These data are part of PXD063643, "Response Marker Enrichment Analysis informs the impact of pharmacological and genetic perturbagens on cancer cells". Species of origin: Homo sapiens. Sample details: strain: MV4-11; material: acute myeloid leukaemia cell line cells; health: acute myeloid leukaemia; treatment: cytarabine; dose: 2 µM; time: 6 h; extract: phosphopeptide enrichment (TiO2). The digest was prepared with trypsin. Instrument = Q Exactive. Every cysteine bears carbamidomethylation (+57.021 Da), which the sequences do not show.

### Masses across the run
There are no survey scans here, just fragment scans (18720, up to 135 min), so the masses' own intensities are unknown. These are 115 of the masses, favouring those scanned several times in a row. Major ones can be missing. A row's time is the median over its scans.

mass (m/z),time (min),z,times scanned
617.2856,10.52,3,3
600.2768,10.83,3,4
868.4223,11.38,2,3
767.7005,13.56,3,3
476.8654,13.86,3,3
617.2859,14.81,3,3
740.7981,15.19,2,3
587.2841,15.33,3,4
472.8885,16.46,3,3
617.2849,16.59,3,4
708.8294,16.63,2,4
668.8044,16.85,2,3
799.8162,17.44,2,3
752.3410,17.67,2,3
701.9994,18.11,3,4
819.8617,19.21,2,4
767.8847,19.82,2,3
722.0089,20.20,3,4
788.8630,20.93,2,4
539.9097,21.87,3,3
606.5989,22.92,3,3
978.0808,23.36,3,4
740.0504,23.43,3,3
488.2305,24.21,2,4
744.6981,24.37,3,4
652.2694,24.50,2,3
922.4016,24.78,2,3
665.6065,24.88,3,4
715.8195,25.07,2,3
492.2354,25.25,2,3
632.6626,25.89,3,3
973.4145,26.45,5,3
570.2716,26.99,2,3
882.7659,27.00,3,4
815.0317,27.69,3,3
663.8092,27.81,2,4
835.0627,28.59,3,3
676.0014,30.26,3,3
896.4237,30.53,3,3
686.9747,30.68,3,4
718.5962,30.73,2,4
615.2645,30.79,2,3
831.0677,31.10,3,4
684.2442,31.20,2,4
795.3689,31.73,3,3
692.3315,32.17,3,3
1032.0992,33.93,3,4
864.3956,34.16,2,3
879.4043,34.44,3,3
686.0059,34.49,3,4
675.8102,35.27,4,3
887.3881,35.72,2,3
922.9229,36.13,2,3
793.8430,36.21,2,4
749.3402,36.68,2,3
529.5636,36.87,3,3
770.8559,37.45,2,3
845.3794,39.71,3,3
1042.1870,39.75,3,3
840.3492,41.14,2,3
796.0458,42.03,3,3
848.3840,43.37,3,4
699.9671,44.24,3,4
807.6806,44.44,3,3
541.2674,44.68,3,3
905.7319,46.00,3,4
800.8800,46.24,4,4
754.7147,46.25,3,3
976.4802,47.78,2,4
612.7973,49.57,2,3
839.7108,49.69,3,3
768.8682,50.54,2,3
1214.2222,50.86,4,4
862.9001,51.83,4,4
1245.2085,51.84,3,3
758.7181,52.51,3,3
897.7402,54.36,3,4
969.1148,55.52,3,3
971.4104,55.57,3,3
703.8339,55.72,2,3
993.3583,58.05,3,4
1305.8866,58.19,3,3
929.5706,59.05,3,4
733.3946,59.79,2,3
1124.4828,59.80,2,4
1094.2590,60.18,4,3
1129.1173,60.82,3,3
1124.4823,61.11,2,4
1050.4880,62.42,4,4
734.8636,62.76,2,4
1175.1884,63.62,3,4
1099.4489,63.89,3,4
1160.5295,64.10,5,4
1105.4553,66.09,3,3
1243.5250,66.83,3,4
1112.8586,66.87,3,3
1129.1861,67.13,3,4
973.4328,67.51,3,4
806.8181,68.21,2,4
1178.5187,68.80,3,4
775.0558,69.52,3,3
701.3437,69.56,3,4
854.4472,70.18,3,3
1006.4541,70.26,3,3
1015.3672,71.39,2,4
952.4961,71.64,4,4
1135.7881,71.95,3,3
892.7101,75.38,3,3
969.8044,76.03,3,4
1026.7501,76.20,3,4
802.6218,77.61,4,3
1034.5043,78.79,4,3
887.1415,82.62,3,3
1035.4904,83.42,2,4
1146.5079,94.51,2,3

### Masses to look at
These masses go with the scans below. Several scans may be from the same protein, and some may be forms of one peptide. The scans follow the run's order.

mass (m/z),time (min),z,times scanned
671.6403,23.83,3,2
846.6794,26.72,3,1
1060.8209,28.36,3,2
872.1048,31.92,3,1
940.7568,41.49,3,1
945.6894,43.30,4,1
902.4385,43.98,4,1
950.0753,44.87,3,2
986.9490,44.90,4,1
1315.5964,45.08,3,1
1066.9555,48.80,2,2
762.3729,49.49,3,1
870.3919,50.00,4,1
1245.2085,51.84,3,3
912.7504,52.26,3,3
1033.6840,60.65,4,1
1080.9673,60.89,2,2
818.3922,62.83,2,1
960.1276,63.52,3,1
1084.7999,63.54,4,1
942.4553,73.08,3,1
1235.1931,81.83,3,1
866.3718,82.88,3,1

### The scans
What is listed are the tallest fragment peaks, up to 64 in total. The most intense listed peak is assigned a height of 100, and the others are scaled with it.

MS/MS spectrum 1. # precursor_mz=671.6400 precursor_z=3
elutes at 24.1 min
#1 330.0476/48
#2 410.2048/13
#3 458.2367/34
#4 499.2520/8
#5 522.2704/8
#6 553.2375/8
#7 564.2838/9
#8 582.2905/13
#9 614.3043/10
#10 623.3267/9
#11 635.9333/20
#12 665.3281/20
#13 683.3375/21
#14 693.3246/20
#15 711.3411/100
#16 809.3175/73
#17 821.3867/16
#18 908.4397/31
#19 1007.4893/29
Proposed sequence: PSPGATATPGAPAQPSS[Phospho]PDAR [0.75]; else PSPGATATPGAPAQPS[Phospho]SPDAR [0.15]
From: Zinc finger and BTB domain-containing protein 7A (ZBTB7A, O95365)
What each peak is under the best match: 410.2048 -> b5 | 458.2367 -> y4 | 499.2520 -> PGATAT internal | 522.2704 -> PGAPAQ internal | 553.2375 -> y10^2 | 564.2838 -> b7-H2O | 582.2905 -> b7 | 665.3281 -> b8-H2O | 683.3375 -> b8 | 711.3411 -> y7-H3PO4 | 809.3175 -> y7 | 908.4397 -> b11 | 1007.4893 -> y10-H3PO4

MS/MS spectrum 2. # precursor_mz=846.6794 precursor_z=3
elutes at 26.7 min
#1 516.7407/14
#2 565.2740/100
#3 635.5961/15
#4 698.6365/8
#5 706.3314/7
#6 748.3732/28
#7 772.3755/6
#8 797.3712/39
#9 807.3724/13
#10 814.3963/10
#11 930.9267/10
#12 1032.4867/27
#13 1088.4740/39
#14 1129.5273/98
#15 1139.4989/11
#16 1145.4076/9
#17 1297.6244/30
Proposed sequence: YTGEEDGAGGHS[Phospho]PAPPQTEECLR [0.90]
From: ATP-dependent DNA helicase Q5 (RECQL5, O94762)
What each peak is: 516.7407 -> y8^2 | 565.2740 -> y9^2 | 706.3314 -> y5 | 807.3724 -> y6 | 930.9267 -> y18-H3PO4^2 | 1032.4867 -> y8 | 1088.4740 -> y21-H3PO4^2 | 1129.5273 -> y9 | 1297.6244 -> y11

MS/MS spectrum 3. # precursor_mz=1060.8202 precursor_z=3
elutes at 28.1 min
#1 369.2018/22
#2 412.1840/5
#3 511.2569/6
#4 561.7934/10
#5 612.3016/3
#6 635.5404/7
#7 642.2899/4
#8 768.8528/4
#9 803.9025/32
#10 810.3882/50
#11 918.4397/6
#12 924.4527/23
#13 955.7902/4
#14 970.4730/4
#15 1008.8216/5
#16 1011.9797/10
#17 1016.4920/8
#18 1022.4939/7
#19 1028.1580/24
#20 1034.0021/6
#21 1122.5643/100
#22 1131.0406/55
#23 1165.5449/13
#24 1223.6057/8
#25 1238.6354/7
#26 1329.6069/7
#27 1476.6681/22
Proposed sequence: S[Phospho]LEPAENVHGAGGGAFPASQTPSKPASADGHR [0.90]
From: Proto-oncogene tyrosine-protein kinase Src (SRC, P12931)
What each peak is: 369.2018 -> y3 | 412.1840 -> PAEN internal | 561.7934 -> y11^2 | 612.3016 -> y12^2 | 642.2899 -> y6 | 803.9025 -> y16^2 | 810.3882 -> y8 | 1016.4920 -> b10-H3PO4 | 1028.1580 -> parent-H3PO4^3 | 1034.0021 -> y22^2 | 1122.5643 -> y11 | 1131.0406 -> y24^2 | 1223.6057 -> y12 | 1329.6069 -> b15-H3PO4 | 1476.6681 -> b16-H3PO4

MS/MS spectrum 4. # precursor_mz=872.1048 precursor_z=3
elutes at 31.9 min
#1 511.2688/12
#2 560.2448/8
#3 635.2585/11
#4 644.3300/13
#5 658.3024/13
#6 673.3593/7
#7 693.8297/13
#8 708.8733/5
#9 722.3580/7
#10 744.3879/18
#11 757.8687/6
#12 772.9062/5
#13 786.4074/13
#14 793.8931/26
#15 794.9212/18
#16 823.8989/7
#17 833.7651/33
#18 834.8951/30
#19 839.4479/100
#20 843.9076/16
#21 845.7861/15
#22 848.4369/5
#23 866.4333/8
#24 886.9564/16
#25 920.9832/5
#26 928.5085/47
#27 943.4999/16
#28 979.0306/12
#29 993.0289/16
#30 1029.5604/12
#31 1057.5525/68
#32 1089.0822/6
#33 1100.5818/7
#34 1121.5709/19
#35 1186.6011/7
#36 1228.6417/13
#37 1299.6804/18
Proposed sequence: RNS[Phospho]VERPAEPVAGAATPSLVEQQK [0.99]
From: Death-inducer obliterator 1 (DIDO1, Q9BTC0)
What each peak is: 511.2688 -> b9-H3PO4^2 | 560.2448 -> b9^2 | 658.3024 -> b11^2 | 673.3593 -> b13-H3PO4^2 | 693.8297 -> b12^2 | 708.8733 -> b14-H3PO4^2 | 744.3879 -> b15-H3PO4^2 | 757.8687 -> b14^2 | 794.9212 -> b16-H3PO4^2 | 834.8951 -> b16-H2O^2 | 839.4479 -> parent-H3PO4^3 | 843.9076 -> b16^2 | 848.4369 -> y17^2 | 866.4333 -> parent-NH3^3 | 886.9564 -> b18-H3PO4^2 | 928.5085 -> y8 | 943.4999 -> b19-H3PO4^2 | 993.0289 -> b20-H3PO4^2 | 1029.5604 -> y9 | 1057.5525 -> b21-H3PO4^2 | 1089.0822 -> y21^2 | 1100.5818 -> y10 | 1121.5709 -> b22-H3PO4^2 | 1228.6417 -> y12 | 1299.6804 -> y13

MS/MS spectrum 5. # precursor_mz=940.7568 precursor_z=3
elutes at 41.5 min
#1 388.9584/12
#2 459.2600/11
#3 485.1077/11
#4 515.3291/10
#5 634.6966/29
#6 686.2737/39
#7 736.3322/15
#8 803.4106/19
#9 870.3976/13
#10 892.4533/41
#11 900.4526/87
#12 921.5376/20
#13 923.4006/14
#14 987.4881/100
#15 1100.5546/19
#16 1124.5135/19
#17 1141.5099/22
Proposed sequence: SHSESASPSALSSS[Phospho]PNNLSPTGWSQPK [0.70]; else SHSESASPSALSS[Phospho]SPNNLSPTGWSQPK [0.15]
From: RAF proto-oncogene serine/threonine-protein kinase (RAF1, P04049)
What each peak is under the best match: 459.2600 -> y4 | 686.2737 -> b7 | 803.4106 -> y7 | 900.4526 -> y8 | 923.4006 -> b10-H2O | 987.4881 -> y9 | 1100.5546 -> y10 | 1141.5099 -> b12

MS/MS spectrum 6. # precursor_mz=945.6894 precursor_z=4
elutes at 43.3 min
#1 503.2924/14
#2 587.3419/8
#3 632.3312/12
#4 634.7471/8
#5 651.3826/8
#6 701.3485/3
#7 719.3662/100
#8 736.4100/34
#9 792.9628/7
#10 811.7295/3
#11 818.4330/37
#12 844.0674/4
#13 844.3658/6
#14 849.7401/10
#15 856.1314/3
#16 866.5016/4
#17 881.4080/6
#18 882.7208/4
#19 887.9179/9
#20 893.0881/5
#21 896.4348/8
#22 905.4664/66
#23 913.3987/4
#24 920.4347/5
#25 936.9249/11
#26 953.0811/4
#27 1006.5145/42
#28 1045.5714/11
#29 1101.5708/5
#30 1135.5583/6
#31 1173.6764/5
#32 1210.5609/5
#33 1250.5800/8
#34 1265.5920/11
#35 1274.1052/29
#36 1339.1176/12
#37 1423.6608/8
Proposed sequence: KTQQLHPVLQKPSVFGNDS[Phospho]DDDDETSVSESLQR [0.85]
From: Nuclear speckle splicing regulatory protein 1 (NSRP1, Q9H0G5)
What each peak is: 503.2924 -> y4 | 587.3419 -> b10^2 | 632.3312 -> y5 | 651.3826 -> b11^2 | 701.3485 -> y6-H2O | 719.3662 -> y6 | 736.4100 -> b6 | 792.9628 -> b14^2 | 818.4330 -> y7 | 844.0674 -> b22^3 | 866.5016 -> b15^2 | 905.4664 -> y8 | 1006.5145 -> y9 | 1101.5708 -> b20-H3PO4^2 | 1135.5583 -> y10 | 1173.6764 -> b10 | 1250.5800 -> y11 | 1265.5920 -> b22^2 | 1274.1052 -> b23-H3PO4^2

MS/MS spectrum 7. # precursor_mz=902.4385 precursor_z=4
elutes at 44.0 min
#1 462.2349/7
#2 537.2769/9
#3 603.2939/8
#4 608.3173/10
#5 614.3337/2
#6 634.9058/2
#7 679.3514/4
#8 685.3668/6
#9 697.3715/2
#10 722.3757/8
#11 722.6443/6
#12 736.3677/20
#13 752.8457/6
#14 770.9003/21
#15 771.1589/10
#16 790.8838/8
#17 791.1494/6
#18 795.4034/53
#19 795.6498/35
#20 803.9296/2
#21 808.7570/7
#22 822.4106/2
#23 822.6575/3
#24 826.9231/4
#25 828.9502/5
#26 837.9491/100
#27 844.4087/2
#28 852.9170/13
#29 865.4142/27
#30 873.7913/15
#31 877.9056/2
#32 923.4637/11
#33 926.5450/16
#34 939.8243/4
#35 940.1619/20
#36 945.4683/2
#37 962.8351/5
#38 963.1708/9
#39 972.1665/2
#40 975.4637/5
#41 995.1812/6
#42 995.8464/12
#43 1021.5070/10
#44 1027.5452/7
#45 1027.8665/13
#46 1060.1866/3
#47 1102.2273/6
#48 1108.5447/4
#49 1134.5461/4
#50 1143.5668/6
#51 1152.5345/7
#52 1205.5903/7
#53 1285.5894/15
Proposed sequence: no peptide assigned

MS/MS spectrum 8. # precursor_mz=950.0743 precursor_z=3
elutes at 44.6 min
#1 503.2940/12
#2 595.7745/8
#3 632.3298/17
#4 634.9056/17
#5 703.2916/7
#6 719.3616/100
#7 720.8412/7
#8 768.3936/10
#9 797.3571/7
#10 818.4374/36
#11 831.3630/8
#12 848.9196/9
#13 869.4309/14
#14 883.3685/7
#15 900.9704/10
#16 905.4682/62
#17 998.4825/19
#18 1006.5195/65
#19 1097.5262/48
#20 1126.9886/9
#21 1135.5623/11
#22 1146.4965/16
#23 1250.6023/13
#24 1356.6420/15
Relative to scan 6, the neutral mass is about 931.53 Da lighter. Recurring here: scan 6's y4, y5, y6, y7, y8, y9, y10 and y11.
Proposed sequence: LQKPS[Phospho]VFGNDSDDDDETSVSESLQR [0.60]; else LQKPSVFGNDS[Phospho]DDDDETSVSESLQR [0.30]
From: Nuclear speckle splicing regulatory protein 1 (NSRP1, Q9H0G5)
What each peak is under the best match: 503.2940 -> y4 | 632.3298 -> y5 | 719.3616 -> y6 | 818.4374 -> y7 | 905.4682 -> y8 | 1006.5195 -> y9 | 1135.5623 -> y10 | 1250.6023 -> y11

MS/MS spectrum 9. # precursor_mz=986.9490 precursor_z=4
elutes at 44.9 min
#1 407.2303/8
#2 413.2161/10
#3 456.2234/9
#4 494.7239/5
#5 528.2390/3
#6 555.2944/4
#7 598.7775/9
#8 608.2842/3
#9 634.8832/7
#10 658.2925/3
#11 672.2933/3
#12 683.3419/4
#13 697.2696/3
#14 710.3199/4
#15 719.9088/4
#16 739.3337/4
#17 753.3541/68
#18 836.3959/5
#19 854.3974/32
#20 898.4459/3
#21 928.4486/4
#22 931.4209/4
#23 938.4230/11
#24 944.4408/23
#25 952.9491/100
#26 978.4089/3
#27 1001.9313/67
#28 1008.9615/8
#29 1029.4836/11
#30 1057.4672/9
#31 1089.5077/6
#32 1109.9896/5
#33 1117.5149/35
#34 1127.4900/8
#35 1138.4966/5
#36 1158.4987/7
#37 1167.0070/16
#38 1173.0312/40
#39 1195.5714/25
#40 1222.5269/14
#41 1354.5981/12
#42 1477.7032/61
Proposed sequence: QVPVMQGTGMQGASIQGGSQPGGFS[Phospho]PGQNQVTPQDHEK [0.90]
From: Cleavage stimulation factor subunit 2 (CSTF2, P33240)
What each peak is: 407.2303 -> b4-NH3 | 413.2161 -> y3 | 456.2234 -> PVMQ internal | 528.2390 -> y4 | 555.2944 -> b5 | 683.3419 -> b6 | 753.3541 -> y6 | 836.3959 -> y7-H2O | 854.3974 -> y7 | 898.4459 -> b9 | 952.9491 -> y18-H3PO4^2 | 1001.9313 -> y18^2 | 1029.4836 -> b10 | 1057.4672 -> y19-NH3^2 | 1117.5149 -> y22-H3PO4^2 | 1195.5714 -> y10 | 1354.5981 -> b14-H2O | 1477.7032 -> y13

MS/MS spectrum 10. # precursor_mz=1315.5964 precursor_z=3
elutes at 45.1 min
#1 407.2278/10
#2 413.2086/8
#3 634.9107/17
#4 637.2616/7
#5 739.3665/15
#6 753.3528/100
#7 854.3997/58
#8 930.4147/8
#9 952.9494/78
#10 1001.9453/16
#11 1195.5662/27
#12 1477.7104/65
Same neutral mass as scan 9, in a different charge state and at about the same time. Recurring here: scan 9's y3, y6, y7, y10, y13 and y18^2.
Proposed sequence: QVPVMQGTGMQGASIQGGSQPGGFS[Phospho]PGQNQVTPQDHEK [0.60]
From: Cleavage stimulation factor subunit 2 (CSTF2, P33240), if the peptide is right
What each peak is: 407.2278 -> b4-NH3 | 413.2086 -> y3 | 739.3665 -> y13^2 | 753.3528 -> y6 | 854.3997 -> y7 | 952.9494 -> y18-H3PO4^2 | 1001.9453 -> y18^2 | 1195.5662 -> y10 | 1477.7104 -> y13

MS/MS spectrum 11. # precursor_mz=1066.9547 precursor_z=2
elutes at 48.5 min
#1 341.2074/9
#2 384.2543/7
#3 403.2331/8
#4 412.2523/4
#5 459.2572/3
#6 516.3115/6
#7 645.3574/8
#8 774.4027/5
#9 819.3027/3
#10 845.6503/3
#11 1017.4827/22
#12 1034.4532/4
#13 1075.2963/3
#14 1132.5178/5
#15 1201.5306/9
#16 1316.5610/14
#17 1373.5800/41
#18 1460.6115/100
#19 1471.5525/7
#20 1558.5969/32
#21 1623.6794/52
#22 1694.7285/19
Proposed sequence: GLVAAYSGDS[Phospho]DNEEELVER [0.99]
From: RNA-binding protein 5 (RBM5, P52756)
What each peak is: 403.2331 -> y3 | 412.2523 -> b5 | 516.3115 -> y4 | 645.3574 -> y5 | 774.4027 -> y6 | 1017.4827 -> y8 | 1132.5178 -> y9 | 1201.5306 -> y10-H3PO4 | 1316.5610 -> y11-H3PO4 | 1373.5800 -> y12-H3PO4 | 1460.6115 -> y13-H3PO4 | 1471.5525 -> y12 | 1558.5969 -> y13 | 1623.6794 -> y14-H3PO4 | 1694.7285 -> y15-H3PO4

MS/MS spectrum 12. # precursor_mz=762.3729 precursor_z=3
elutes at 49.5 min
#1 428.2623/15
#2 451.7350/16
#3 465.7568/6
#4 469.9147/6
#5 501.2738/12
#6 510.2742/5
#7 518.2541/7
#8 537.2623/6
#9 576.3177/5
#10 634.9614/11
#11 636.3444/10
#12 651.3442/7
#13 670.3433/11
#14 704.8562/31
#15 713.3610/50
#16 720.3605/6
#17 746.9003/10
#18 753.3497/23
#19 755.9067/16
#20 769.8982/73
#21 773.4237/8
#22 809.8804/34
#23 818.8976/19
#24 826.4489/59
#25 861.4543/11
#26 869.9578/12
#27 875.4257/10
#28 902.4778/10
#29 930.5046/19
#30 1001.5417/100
Proposed sequence: APEKPLHEVPS[Phospho]GNSLLSSETI [0.50]; else APEKPLHEVPSGNS[Phospho]LLSSETI [0.40]
From: SH3 domain-containing kinase-binding protein 1 (SH3KBP1, Q96B97)
What each peak is under the best match: 451.7350 -> b8^2 | 501.2738 -> b9^2 | 518.2541 -> y5-H2O | 576.3177 -> PLHEV internal | 713.3610 -> b14-H3PO4^2 | 753.3497 -> b14-H2O^2 | 769.8982 -> b15-H3PO4^2 | 773.4237 -> b7 | 809.8804 -> b15-H2O^2 | 818.8976 -> b15^2 | 826.4489 -> b16-H3PO4^2 | 869.9578 -> b17-H3PO4^2 | 875.4257 -> b16^2 | 902.4778 -> b8 | 1001.5417 -> b9

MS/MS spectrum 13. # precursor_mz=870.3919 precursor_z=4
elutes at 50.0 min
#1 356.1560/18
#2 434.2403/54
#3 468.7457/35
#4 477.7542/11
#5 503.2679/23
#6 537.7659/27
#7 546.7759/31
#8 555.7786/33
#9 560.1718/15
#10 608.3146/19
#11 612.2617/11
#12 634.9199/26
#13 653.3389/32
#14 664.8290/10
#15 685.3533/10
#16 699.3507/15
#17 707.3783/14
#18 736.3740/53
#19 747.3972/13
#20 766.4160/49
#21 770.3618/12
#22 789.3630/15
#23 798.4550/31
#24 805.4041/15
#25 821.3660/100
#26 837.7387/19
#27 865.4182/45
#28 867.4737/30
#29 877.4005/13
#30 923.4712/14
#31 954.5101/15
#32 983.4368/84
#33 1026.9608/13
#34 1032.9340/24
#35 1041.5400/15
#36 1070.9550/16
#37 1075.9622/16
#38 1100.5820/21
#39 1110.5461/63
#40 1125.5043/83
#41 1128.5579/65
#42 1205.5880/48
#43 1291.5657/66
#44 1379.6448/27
Proposed sequence: RPPSQSLTSSSLSSPDIFDSPS[Phospho]PEEDKEEHI [0.75]; else RPPSQSLTSSSLSSPDIFDS[Phospho]PSPEEDKEEHI [0.15]
From: SH3 domain-containing kinase-binding protein 1 (SH3KBP1, Q96B97)
What each peak is under the best match: 434.2403 -> b8^2 | 468.7457 -> b9-H2O^2 | 477.7542 -> b9^2 | 555.7786 -> b11-H2O^2 | 653.3389 -> b6 | 699.3507 -> b14-H2O^2 | 766.4160 -> b7 | 770.3618 -> y6 | 805.4041 -> b16-H2O^2 | 867.4737 -> b8 | 877.4005 -> y15-H3PO4^2 | 954.5101 -> b9 | 983.4368 -> y17-H3PO4^2 | 1026.9608 -> y18-H3PO4^2 | 1041.5400 -> b10 | 1075.9622 -> y18^2 | 1110.5461 -> b11-H2O | 1125.5043 -> y9 | 1128.5579 -> b11 | 1291.5657 -> y11-H3PO4

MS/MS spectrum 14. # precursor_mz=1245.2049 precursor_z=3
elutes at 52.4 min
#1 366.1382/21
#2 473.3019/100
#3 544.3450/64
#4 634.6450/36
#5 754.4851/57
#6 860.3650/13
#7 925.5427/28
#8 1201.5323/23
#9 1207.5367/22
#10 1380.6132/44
Proposed sequence: YMAENPTAGVVQEEEEDNLEYDS[Phospho]DGNPIAPTKK [0.35]; else YMAENPT[Phospho]AGVVQEEEEDNLEYDSDGNPIAPTKK [0.15]; else YMAENPTAGVVQEEEEDNLEY[Phospho]DSDGNPIAPTKK [0.05]
From: ATP-dependent RNA helicase DDX42 (DDX42, Q86XP3), if the peptide is right
What each peak is under the best match: 473.3019 -> y4 | 544.3450 -> y5 | 754.4851 -> y7 | 860.3650 -> b8-H2O | 925.5427 -> y9

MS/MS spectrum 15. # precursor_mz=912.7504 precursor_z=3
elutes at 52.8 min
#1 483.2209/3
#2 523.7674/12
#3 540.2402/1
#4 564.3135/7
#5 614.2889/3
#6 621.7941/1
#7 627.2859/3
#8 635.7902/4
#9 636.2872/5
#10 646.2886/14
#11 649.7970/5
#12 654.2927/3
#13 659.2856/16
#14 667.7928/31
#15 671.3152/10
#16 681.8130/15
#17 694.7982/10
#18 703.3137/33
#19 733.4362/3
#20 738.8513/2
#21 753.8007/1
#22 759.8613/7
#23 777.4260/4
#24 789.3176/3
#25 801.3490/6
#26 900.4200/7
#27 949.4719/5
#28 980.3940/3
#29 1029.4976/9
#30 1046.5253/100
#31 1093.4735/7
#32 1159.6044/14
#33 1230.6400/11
Proposed sequence: unidentified

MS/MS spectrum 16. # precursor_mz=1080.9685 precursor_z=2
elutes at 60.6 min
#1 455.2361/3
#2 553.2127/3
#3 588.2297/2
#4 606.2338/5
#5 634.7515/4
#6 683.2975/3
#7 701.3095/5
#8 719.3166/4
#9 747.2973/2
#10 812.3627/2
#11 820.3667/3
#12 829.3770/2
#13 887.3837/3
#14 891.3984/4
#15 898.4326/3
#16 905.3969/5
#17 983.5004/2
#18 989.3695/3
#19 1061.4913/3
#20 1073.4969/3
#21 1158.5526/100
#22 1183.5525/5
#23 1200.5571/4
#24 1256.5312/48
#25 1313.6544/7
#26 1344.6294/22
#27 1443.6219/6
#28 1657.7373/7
Proposed sequence: SSATSGDIWPGLSAYDNS[Phospho]PR [0.90]
From: Bcl-2-associated transcription factor 1 (BCLAF1, Q9NYF8)
What each peak is: 455.2361 -> y4-H3PO4 | 553.2127 -> y4 | 588.2297 -> b7-H2O | 606.2338 -> b7 | 701.3095 -> b8-H2O | 719.3166 -> b8 | 887.3837 -> b9-H2O | 891.3984 -> y8-H3PO4 | 905.3969 -> b9 | 989.3695 -> y8 | 1061.4913 -> y10-H3PO4 | 1158.5526 -> y11-H3PO4 | 1256.5312 -> y11 | 1344.6294 -> y12-H3PO4

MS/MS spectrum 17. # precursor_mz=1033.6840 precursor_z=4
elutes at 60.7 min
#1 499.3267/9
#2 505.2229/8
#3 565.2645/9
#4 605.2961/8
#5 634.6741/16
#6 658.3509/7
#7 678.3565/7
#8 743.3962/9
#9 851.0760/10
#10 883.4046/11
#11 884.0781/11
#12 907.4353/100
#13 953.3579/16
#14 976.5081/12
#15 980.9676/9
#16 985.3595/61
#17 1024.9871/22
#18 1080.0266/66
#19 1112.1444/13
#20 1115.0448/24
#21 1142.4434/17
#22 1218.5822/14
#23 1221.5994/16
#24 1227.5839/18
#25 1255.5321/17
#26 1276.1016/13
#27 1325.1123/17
Proposed sequence: IFDEVM[Oxidation]GCFSDS[Phospho]PPQS[Phospho]PTFPEAGHTSLYDEDKVPR [0.55]; else IFDEVM[Oxidation]GCFS[Phospho]DS[Phospho]PPQSPTFPEAGHTSLYDEDKVPR [0.15]; else IFDEVM[Oxidation]GCFS[Phospho]DSPPQS[Phospho]PTFPEAGHTSLYDEDKVPR [0.15]
From: Acetyl-CoA carboxylase 1 (ACACA, Q13085)
What each peak is under the best match: 499.3267 -> y4 | 505.2229 -> b4 | 605.2961 -> y16^3 | 743.3962 -> y6 | 883.4046 -> y23^3 | 907.4353 -> y16^2 | 980.9676 -> y17^2 | 1080.0266 -> y19^2 | 1221.5994 -> y10 | 1276.1016 -> y22^2

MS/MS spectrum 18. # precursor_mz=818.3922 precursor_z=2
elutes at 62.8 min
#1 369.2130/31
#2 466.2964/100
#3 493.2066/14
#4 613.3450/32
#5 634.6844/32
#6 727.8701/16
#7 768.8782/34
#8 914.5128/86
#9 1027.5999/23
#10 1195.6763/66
Proposed sequence: EGSS[Phospho]PALSTLFPPPR [0.75]; else EGS[Phospho]SPALSTLFPPPR [0.15]
From: Solute carrier family 12 member 9 (SLC12A9, Q9BXP2)
What each peak is under the best match: 369.2130 -> PALS internal | 613.3450 -> y5 | 914.5128 -> y8 | 1027.5999 -> y9 | 1195.6763 -> y11

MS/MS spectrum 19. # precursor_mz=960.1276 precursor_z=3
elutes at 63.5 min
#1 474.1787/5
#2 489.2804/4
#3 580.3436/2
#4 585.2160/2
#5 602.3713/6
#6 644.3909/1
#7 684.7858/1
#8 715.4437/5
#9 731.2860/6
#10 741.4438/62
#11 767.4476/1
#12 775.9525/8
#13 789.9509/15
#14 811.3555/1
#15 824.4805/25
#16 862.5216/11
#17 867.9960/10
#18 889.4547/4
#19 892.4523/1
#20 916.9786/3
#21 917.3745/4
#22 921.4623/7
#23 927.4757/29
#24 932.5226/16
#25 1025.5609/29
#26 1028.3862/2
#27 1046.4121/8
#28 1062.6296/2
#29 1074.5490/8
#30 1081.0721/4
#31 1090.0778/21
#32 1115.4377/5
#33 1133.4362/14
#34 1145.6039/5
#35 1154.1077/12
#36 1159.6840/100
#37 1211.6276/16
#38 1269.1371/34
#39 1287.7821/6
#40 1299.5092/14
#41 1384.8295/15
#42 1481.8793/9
Proposed sequence: DKDDQEWESPS[Phospho]PPKPTVFISGVIAR [0.99]
From: Death-associated protein 1 (DAP, P51397)
What each peak is: 474.1787 -> b4 | 580.3436 -> y11^2 | 585.2160 -> b5-NH3 | 644.3909 -> y12^2 | 715.4437 -> y7 | 731.2860 -> b6 | 741.4438 -> y14^2 | 775.9525 -> y15-H3PO4^2 | 811.3555 -> b14-H3PO4^2 | 824.4805 -> y16-H3PO4^2 | 862.5216 -> y8 | 867.9960 -> y17-H3PO4^2 | 916.9786 -> y17^2 | 917.3745 -> b7 | 927.4757 -> parent-H3PO4^3 | 932.5226 -> y18-H3PO4^2 | 1025.5609 -> y19-H3PO4^2 | 1028.3862 -> b8-H2O | 1046.4121 -> b8 | 1062.6296 -> y10 | 1074.5490 -> y19^2 | 1090.0778 -> y20-H3PO4^2 | 1115.4377 -> b9-H2O | 1133.4362 -> b9 | 1154.1077 -> y21-H3PO4^2 | 1159.6840 -> y11 | 1211.6276 -> y22-H3PO4^2 | 1269.1371 -> y23-H3PO4^2 | 1287.7821 -> y12 | 1299.5092 -> b11-H3PO4 | 1384.8295 -> y13 | 1481.8793 -> y14

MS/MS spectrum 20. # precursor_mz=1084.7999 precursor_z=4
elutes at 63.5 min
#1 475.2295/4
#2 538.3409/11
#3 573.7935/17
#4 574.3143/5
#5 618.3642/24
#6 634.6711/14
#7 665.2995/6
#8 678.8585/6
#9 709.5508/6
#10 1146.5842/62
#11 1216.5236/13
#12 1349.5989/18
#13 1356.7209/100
Proposed sequence: unidentified

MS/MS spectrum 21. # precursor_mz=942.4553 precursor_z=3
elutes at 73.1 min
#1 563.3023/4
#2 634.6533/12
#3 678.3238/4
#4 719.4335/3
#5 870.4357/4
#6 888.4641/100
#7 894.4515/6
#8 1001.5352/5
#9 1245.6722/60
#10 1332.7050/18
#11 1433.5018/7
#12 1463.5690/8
Proposed sequence: VSTTTDSPVS[Phospho]PAQAASPFIPLDELSSK [0.25]; else VSTTTDS[Phospho]PVSPAQAASPFIPLDELSSK [0.20]
From: PPP2R1A-PPP2R2A-interacting phosphatase regulator 1 (PABIR1, Q96E09), if the peptide is right
What each peak is under the best match: 563.3023 -> y5 | 678.3238 -> y6 | 888.4641 -> y8 | 1001.5352 -> y9 | 1245.6722 -> y11 | 1332.7050 -> y12

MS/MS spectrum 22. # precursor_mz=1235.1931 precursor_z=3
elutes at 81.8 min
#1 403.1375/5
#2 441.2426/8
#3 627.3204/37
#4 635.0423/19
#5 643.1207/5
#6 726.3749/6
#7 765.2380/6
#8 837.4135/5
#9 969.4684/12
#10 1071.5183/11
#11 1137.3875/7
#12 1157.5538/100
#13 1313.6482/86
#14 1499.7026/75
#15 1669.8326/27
Proposed sequence: TDADSESDNSDNNT[Phospho]IFVQGLGEGVSTDQVGEFFK selected as M+1 [0.25]; else TDADSESDNS[Phospho]DNNTIFVQGLGEGVSTDQVGEFFK selected as M+1 [0.15]; else TDADSES[Phospho]DNSDNNTIFVQGLGEGVSTDQVGEFFK selected as M+1 [0.15]; else TDADS[Phospho]ESDNSDNNTIFVQGLGEGVSTDQVGEFFK selected as M+1 [0.15]
From: TATA-binding protein-associated factor 2N (TAF15, Q92804), if the peptide is right
What each peak is under the best match: 441.2426 -> y3 | 627.3204 -> y5 | 726.3749 -> y6 | 837.4135 -> y7-NH3 | 969.4684 -> y8 | 1137.3875 -> b11 | 1157.5538 -> y10 | 1313.6482 -> y12 | 1499.7026 -> y14 | 1669.8326 -> y16

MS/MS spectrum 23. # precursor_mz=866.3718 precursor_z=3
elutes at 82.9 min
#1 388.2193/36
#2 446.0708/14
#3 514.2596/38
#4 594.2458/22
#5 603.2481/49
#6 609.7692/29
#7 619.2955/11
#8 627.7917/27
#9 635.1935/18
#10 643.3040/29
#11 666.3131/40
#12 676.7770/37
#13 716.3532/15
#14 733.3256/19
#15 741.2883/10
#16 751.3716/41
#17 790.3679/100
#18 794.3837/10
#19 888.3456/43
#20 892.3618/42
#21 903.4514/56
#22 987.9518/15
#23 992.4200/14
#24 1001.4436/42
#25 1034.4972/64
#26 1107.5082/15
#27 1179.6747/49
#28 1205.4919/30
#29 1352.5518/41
Proposed sequence: SGS[Phospho]PRPTEPTDFLMLFEGS[Phospho]PSGK [0.65]; else S[Phospho]GSPRPTEPTDFLMLFEGS[Phospho]PSGK [0.15]; else SGSPRPT[Phospho]EPTDFLMLFEGS[Phospho]PSGK [0.10]
From: Centrosomal protein of 131 kDa (CEP131, Q9UPN4)
What each peak is under the best match: 388.2193 -> y4 | 514.2596 -> y6-H3PO4 | 594.2458 -> b11-H2O^2 | 603.2481 -> b11^2 | 627.7917 -> b12-H3PO4^2 | 643.3040 -> y7-H3PO4 | 676.7770 -> b12^2 | 733.3256 -> b13^2 | 741.2883 -> y7 | 790.3679 -> y8-H3PO4 | 794.3837 -> b8-H3PO4 | 888.3456 -> y8 | 892.3618 -> b8 | 903.4514 -> y9-H3PO4 | 1001.4436 -> y9 | 1034.4972 -> y10-H3PO4 | 1107.5082 -> b11-H3PO4 | 1205.4919 -> b11 | 1352.5518 -> b12

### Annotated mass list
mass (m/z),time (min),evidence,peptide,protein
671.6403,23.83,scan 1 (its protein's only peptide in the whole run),PSPGATATPGAPAQPSS[Phospho]PDAR (site uncertain),ZBTB7A (rests on one peptide)
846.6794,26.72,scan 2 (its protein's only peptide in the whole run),YTGEEDGAGGHS[Phospho]PAPPQTEECLR,RECQL5 (rests on one peptide)
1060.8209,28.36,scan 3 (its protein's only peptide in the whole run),S[Phospho]LEPAENVHGAGGGAFPASQTPSKPASADGHR,SRC (rests on one peptide)
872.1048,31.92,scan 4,RNS[Phospho]VERPAEPVAGAATPSLVEQQK,DIDO1
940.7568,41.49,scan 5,SHSESASPSALSSS[Phospho]PNNLSPTGWSQPK (site uncertain),RAF1
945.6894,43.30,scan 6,KTQQLHPVLQKPSVFGNDS[Phospho]DDDDETSVSESLQR,NSRP1
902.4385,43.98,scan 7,unknown,-
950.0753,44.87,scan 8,LQKPS[Phospho]VFGNDSDDDDETSVSESLQR (site uncertain),NSRP1
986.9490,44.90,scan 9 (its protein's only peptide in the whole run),QVPVMQGTGMQGASIQGGSQPGGFS[Phospho]PGQNQVTPQDHEK,CSTF2 (rests on one peptide)
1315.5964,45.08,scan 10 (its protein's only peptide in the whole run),QVPVMQGTGMQGASIQGGSQPGGFS[Phospho]PGQNQVTPQDHEK (uncertain),"CSTF2, if the peptide is right (rests on one peptide)"
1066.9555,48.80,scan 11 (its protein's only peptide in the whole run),GLVAAYSGDS[Phospho]DNEEELVER,RBM5 (rests on one peptide)
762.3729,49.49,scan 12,APEKPLHEVPS[Phospho]GNSLLSSETI (site uncertain),SH3KBP1
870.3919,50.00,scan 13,RPPSQSLTSSSLSSPDIFDSPS[Phospho]PEEDKEEHI (site uncertain),SH3KBP1
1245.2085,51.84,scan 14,YMAENPTAGVVQEEEEDNLEYDS[Phospho]DGNPIAPTKK (only a guess),"DDX42, if the peptide is right"
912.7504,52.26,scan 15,unknown,-
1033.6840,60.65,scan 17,IFDEVM[Oxidation]GCFSDS[Phospho]PPQS[Phospho]PTFPEAGHTSLYDEDKVPR (site uncertain),ACACA
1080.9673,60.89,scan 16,SSATSGDIWPGLSAYDNS[Phospho]PR,BCLAF1
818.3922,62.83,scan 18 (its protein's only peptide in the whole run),EGSS[Phospho]PALSTLFPPPR (site uncertain),SLC12A9 (rests on one peptide)
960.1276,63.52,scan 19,DKDDQEWESPS[Phospho]PPKPTVFISGVIAR,DAP
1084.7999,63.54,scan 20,unknown,-
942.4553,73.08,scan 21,VSTTTDSPVS[Phospho]PAQAASPFIPLDELSSK (only a guess),"PABIR1, if the peptide is right"
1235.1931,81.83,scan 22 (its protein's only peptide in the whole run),TDADSESDNSDNNT[Phospho]IFVQGLGEGVSTDQVGEFFK selected as M+1 (only a guess),"TAF15, if the peptide is right (rests on one peptide)"
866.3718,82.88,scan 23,SGS[Phospho]PRPTEPTDFLMLFEGS[Phospho]PSGK (site uncertain),CEP131

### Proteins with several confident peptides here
- Scans 6 and 8: 2 peptides of Nuclear speckle splicing regulatory protein 1 (NSRP1, Q9H0G5). These scans cover residues 15-47 of its 558 residues.
- Scans 12 and 13: 2 peptides of SH3 domain-containing kinase-binding protein 1 (SH3KBP1, Q96B97). These scans cover residues 69-89 and 490-520 of its 665 residues.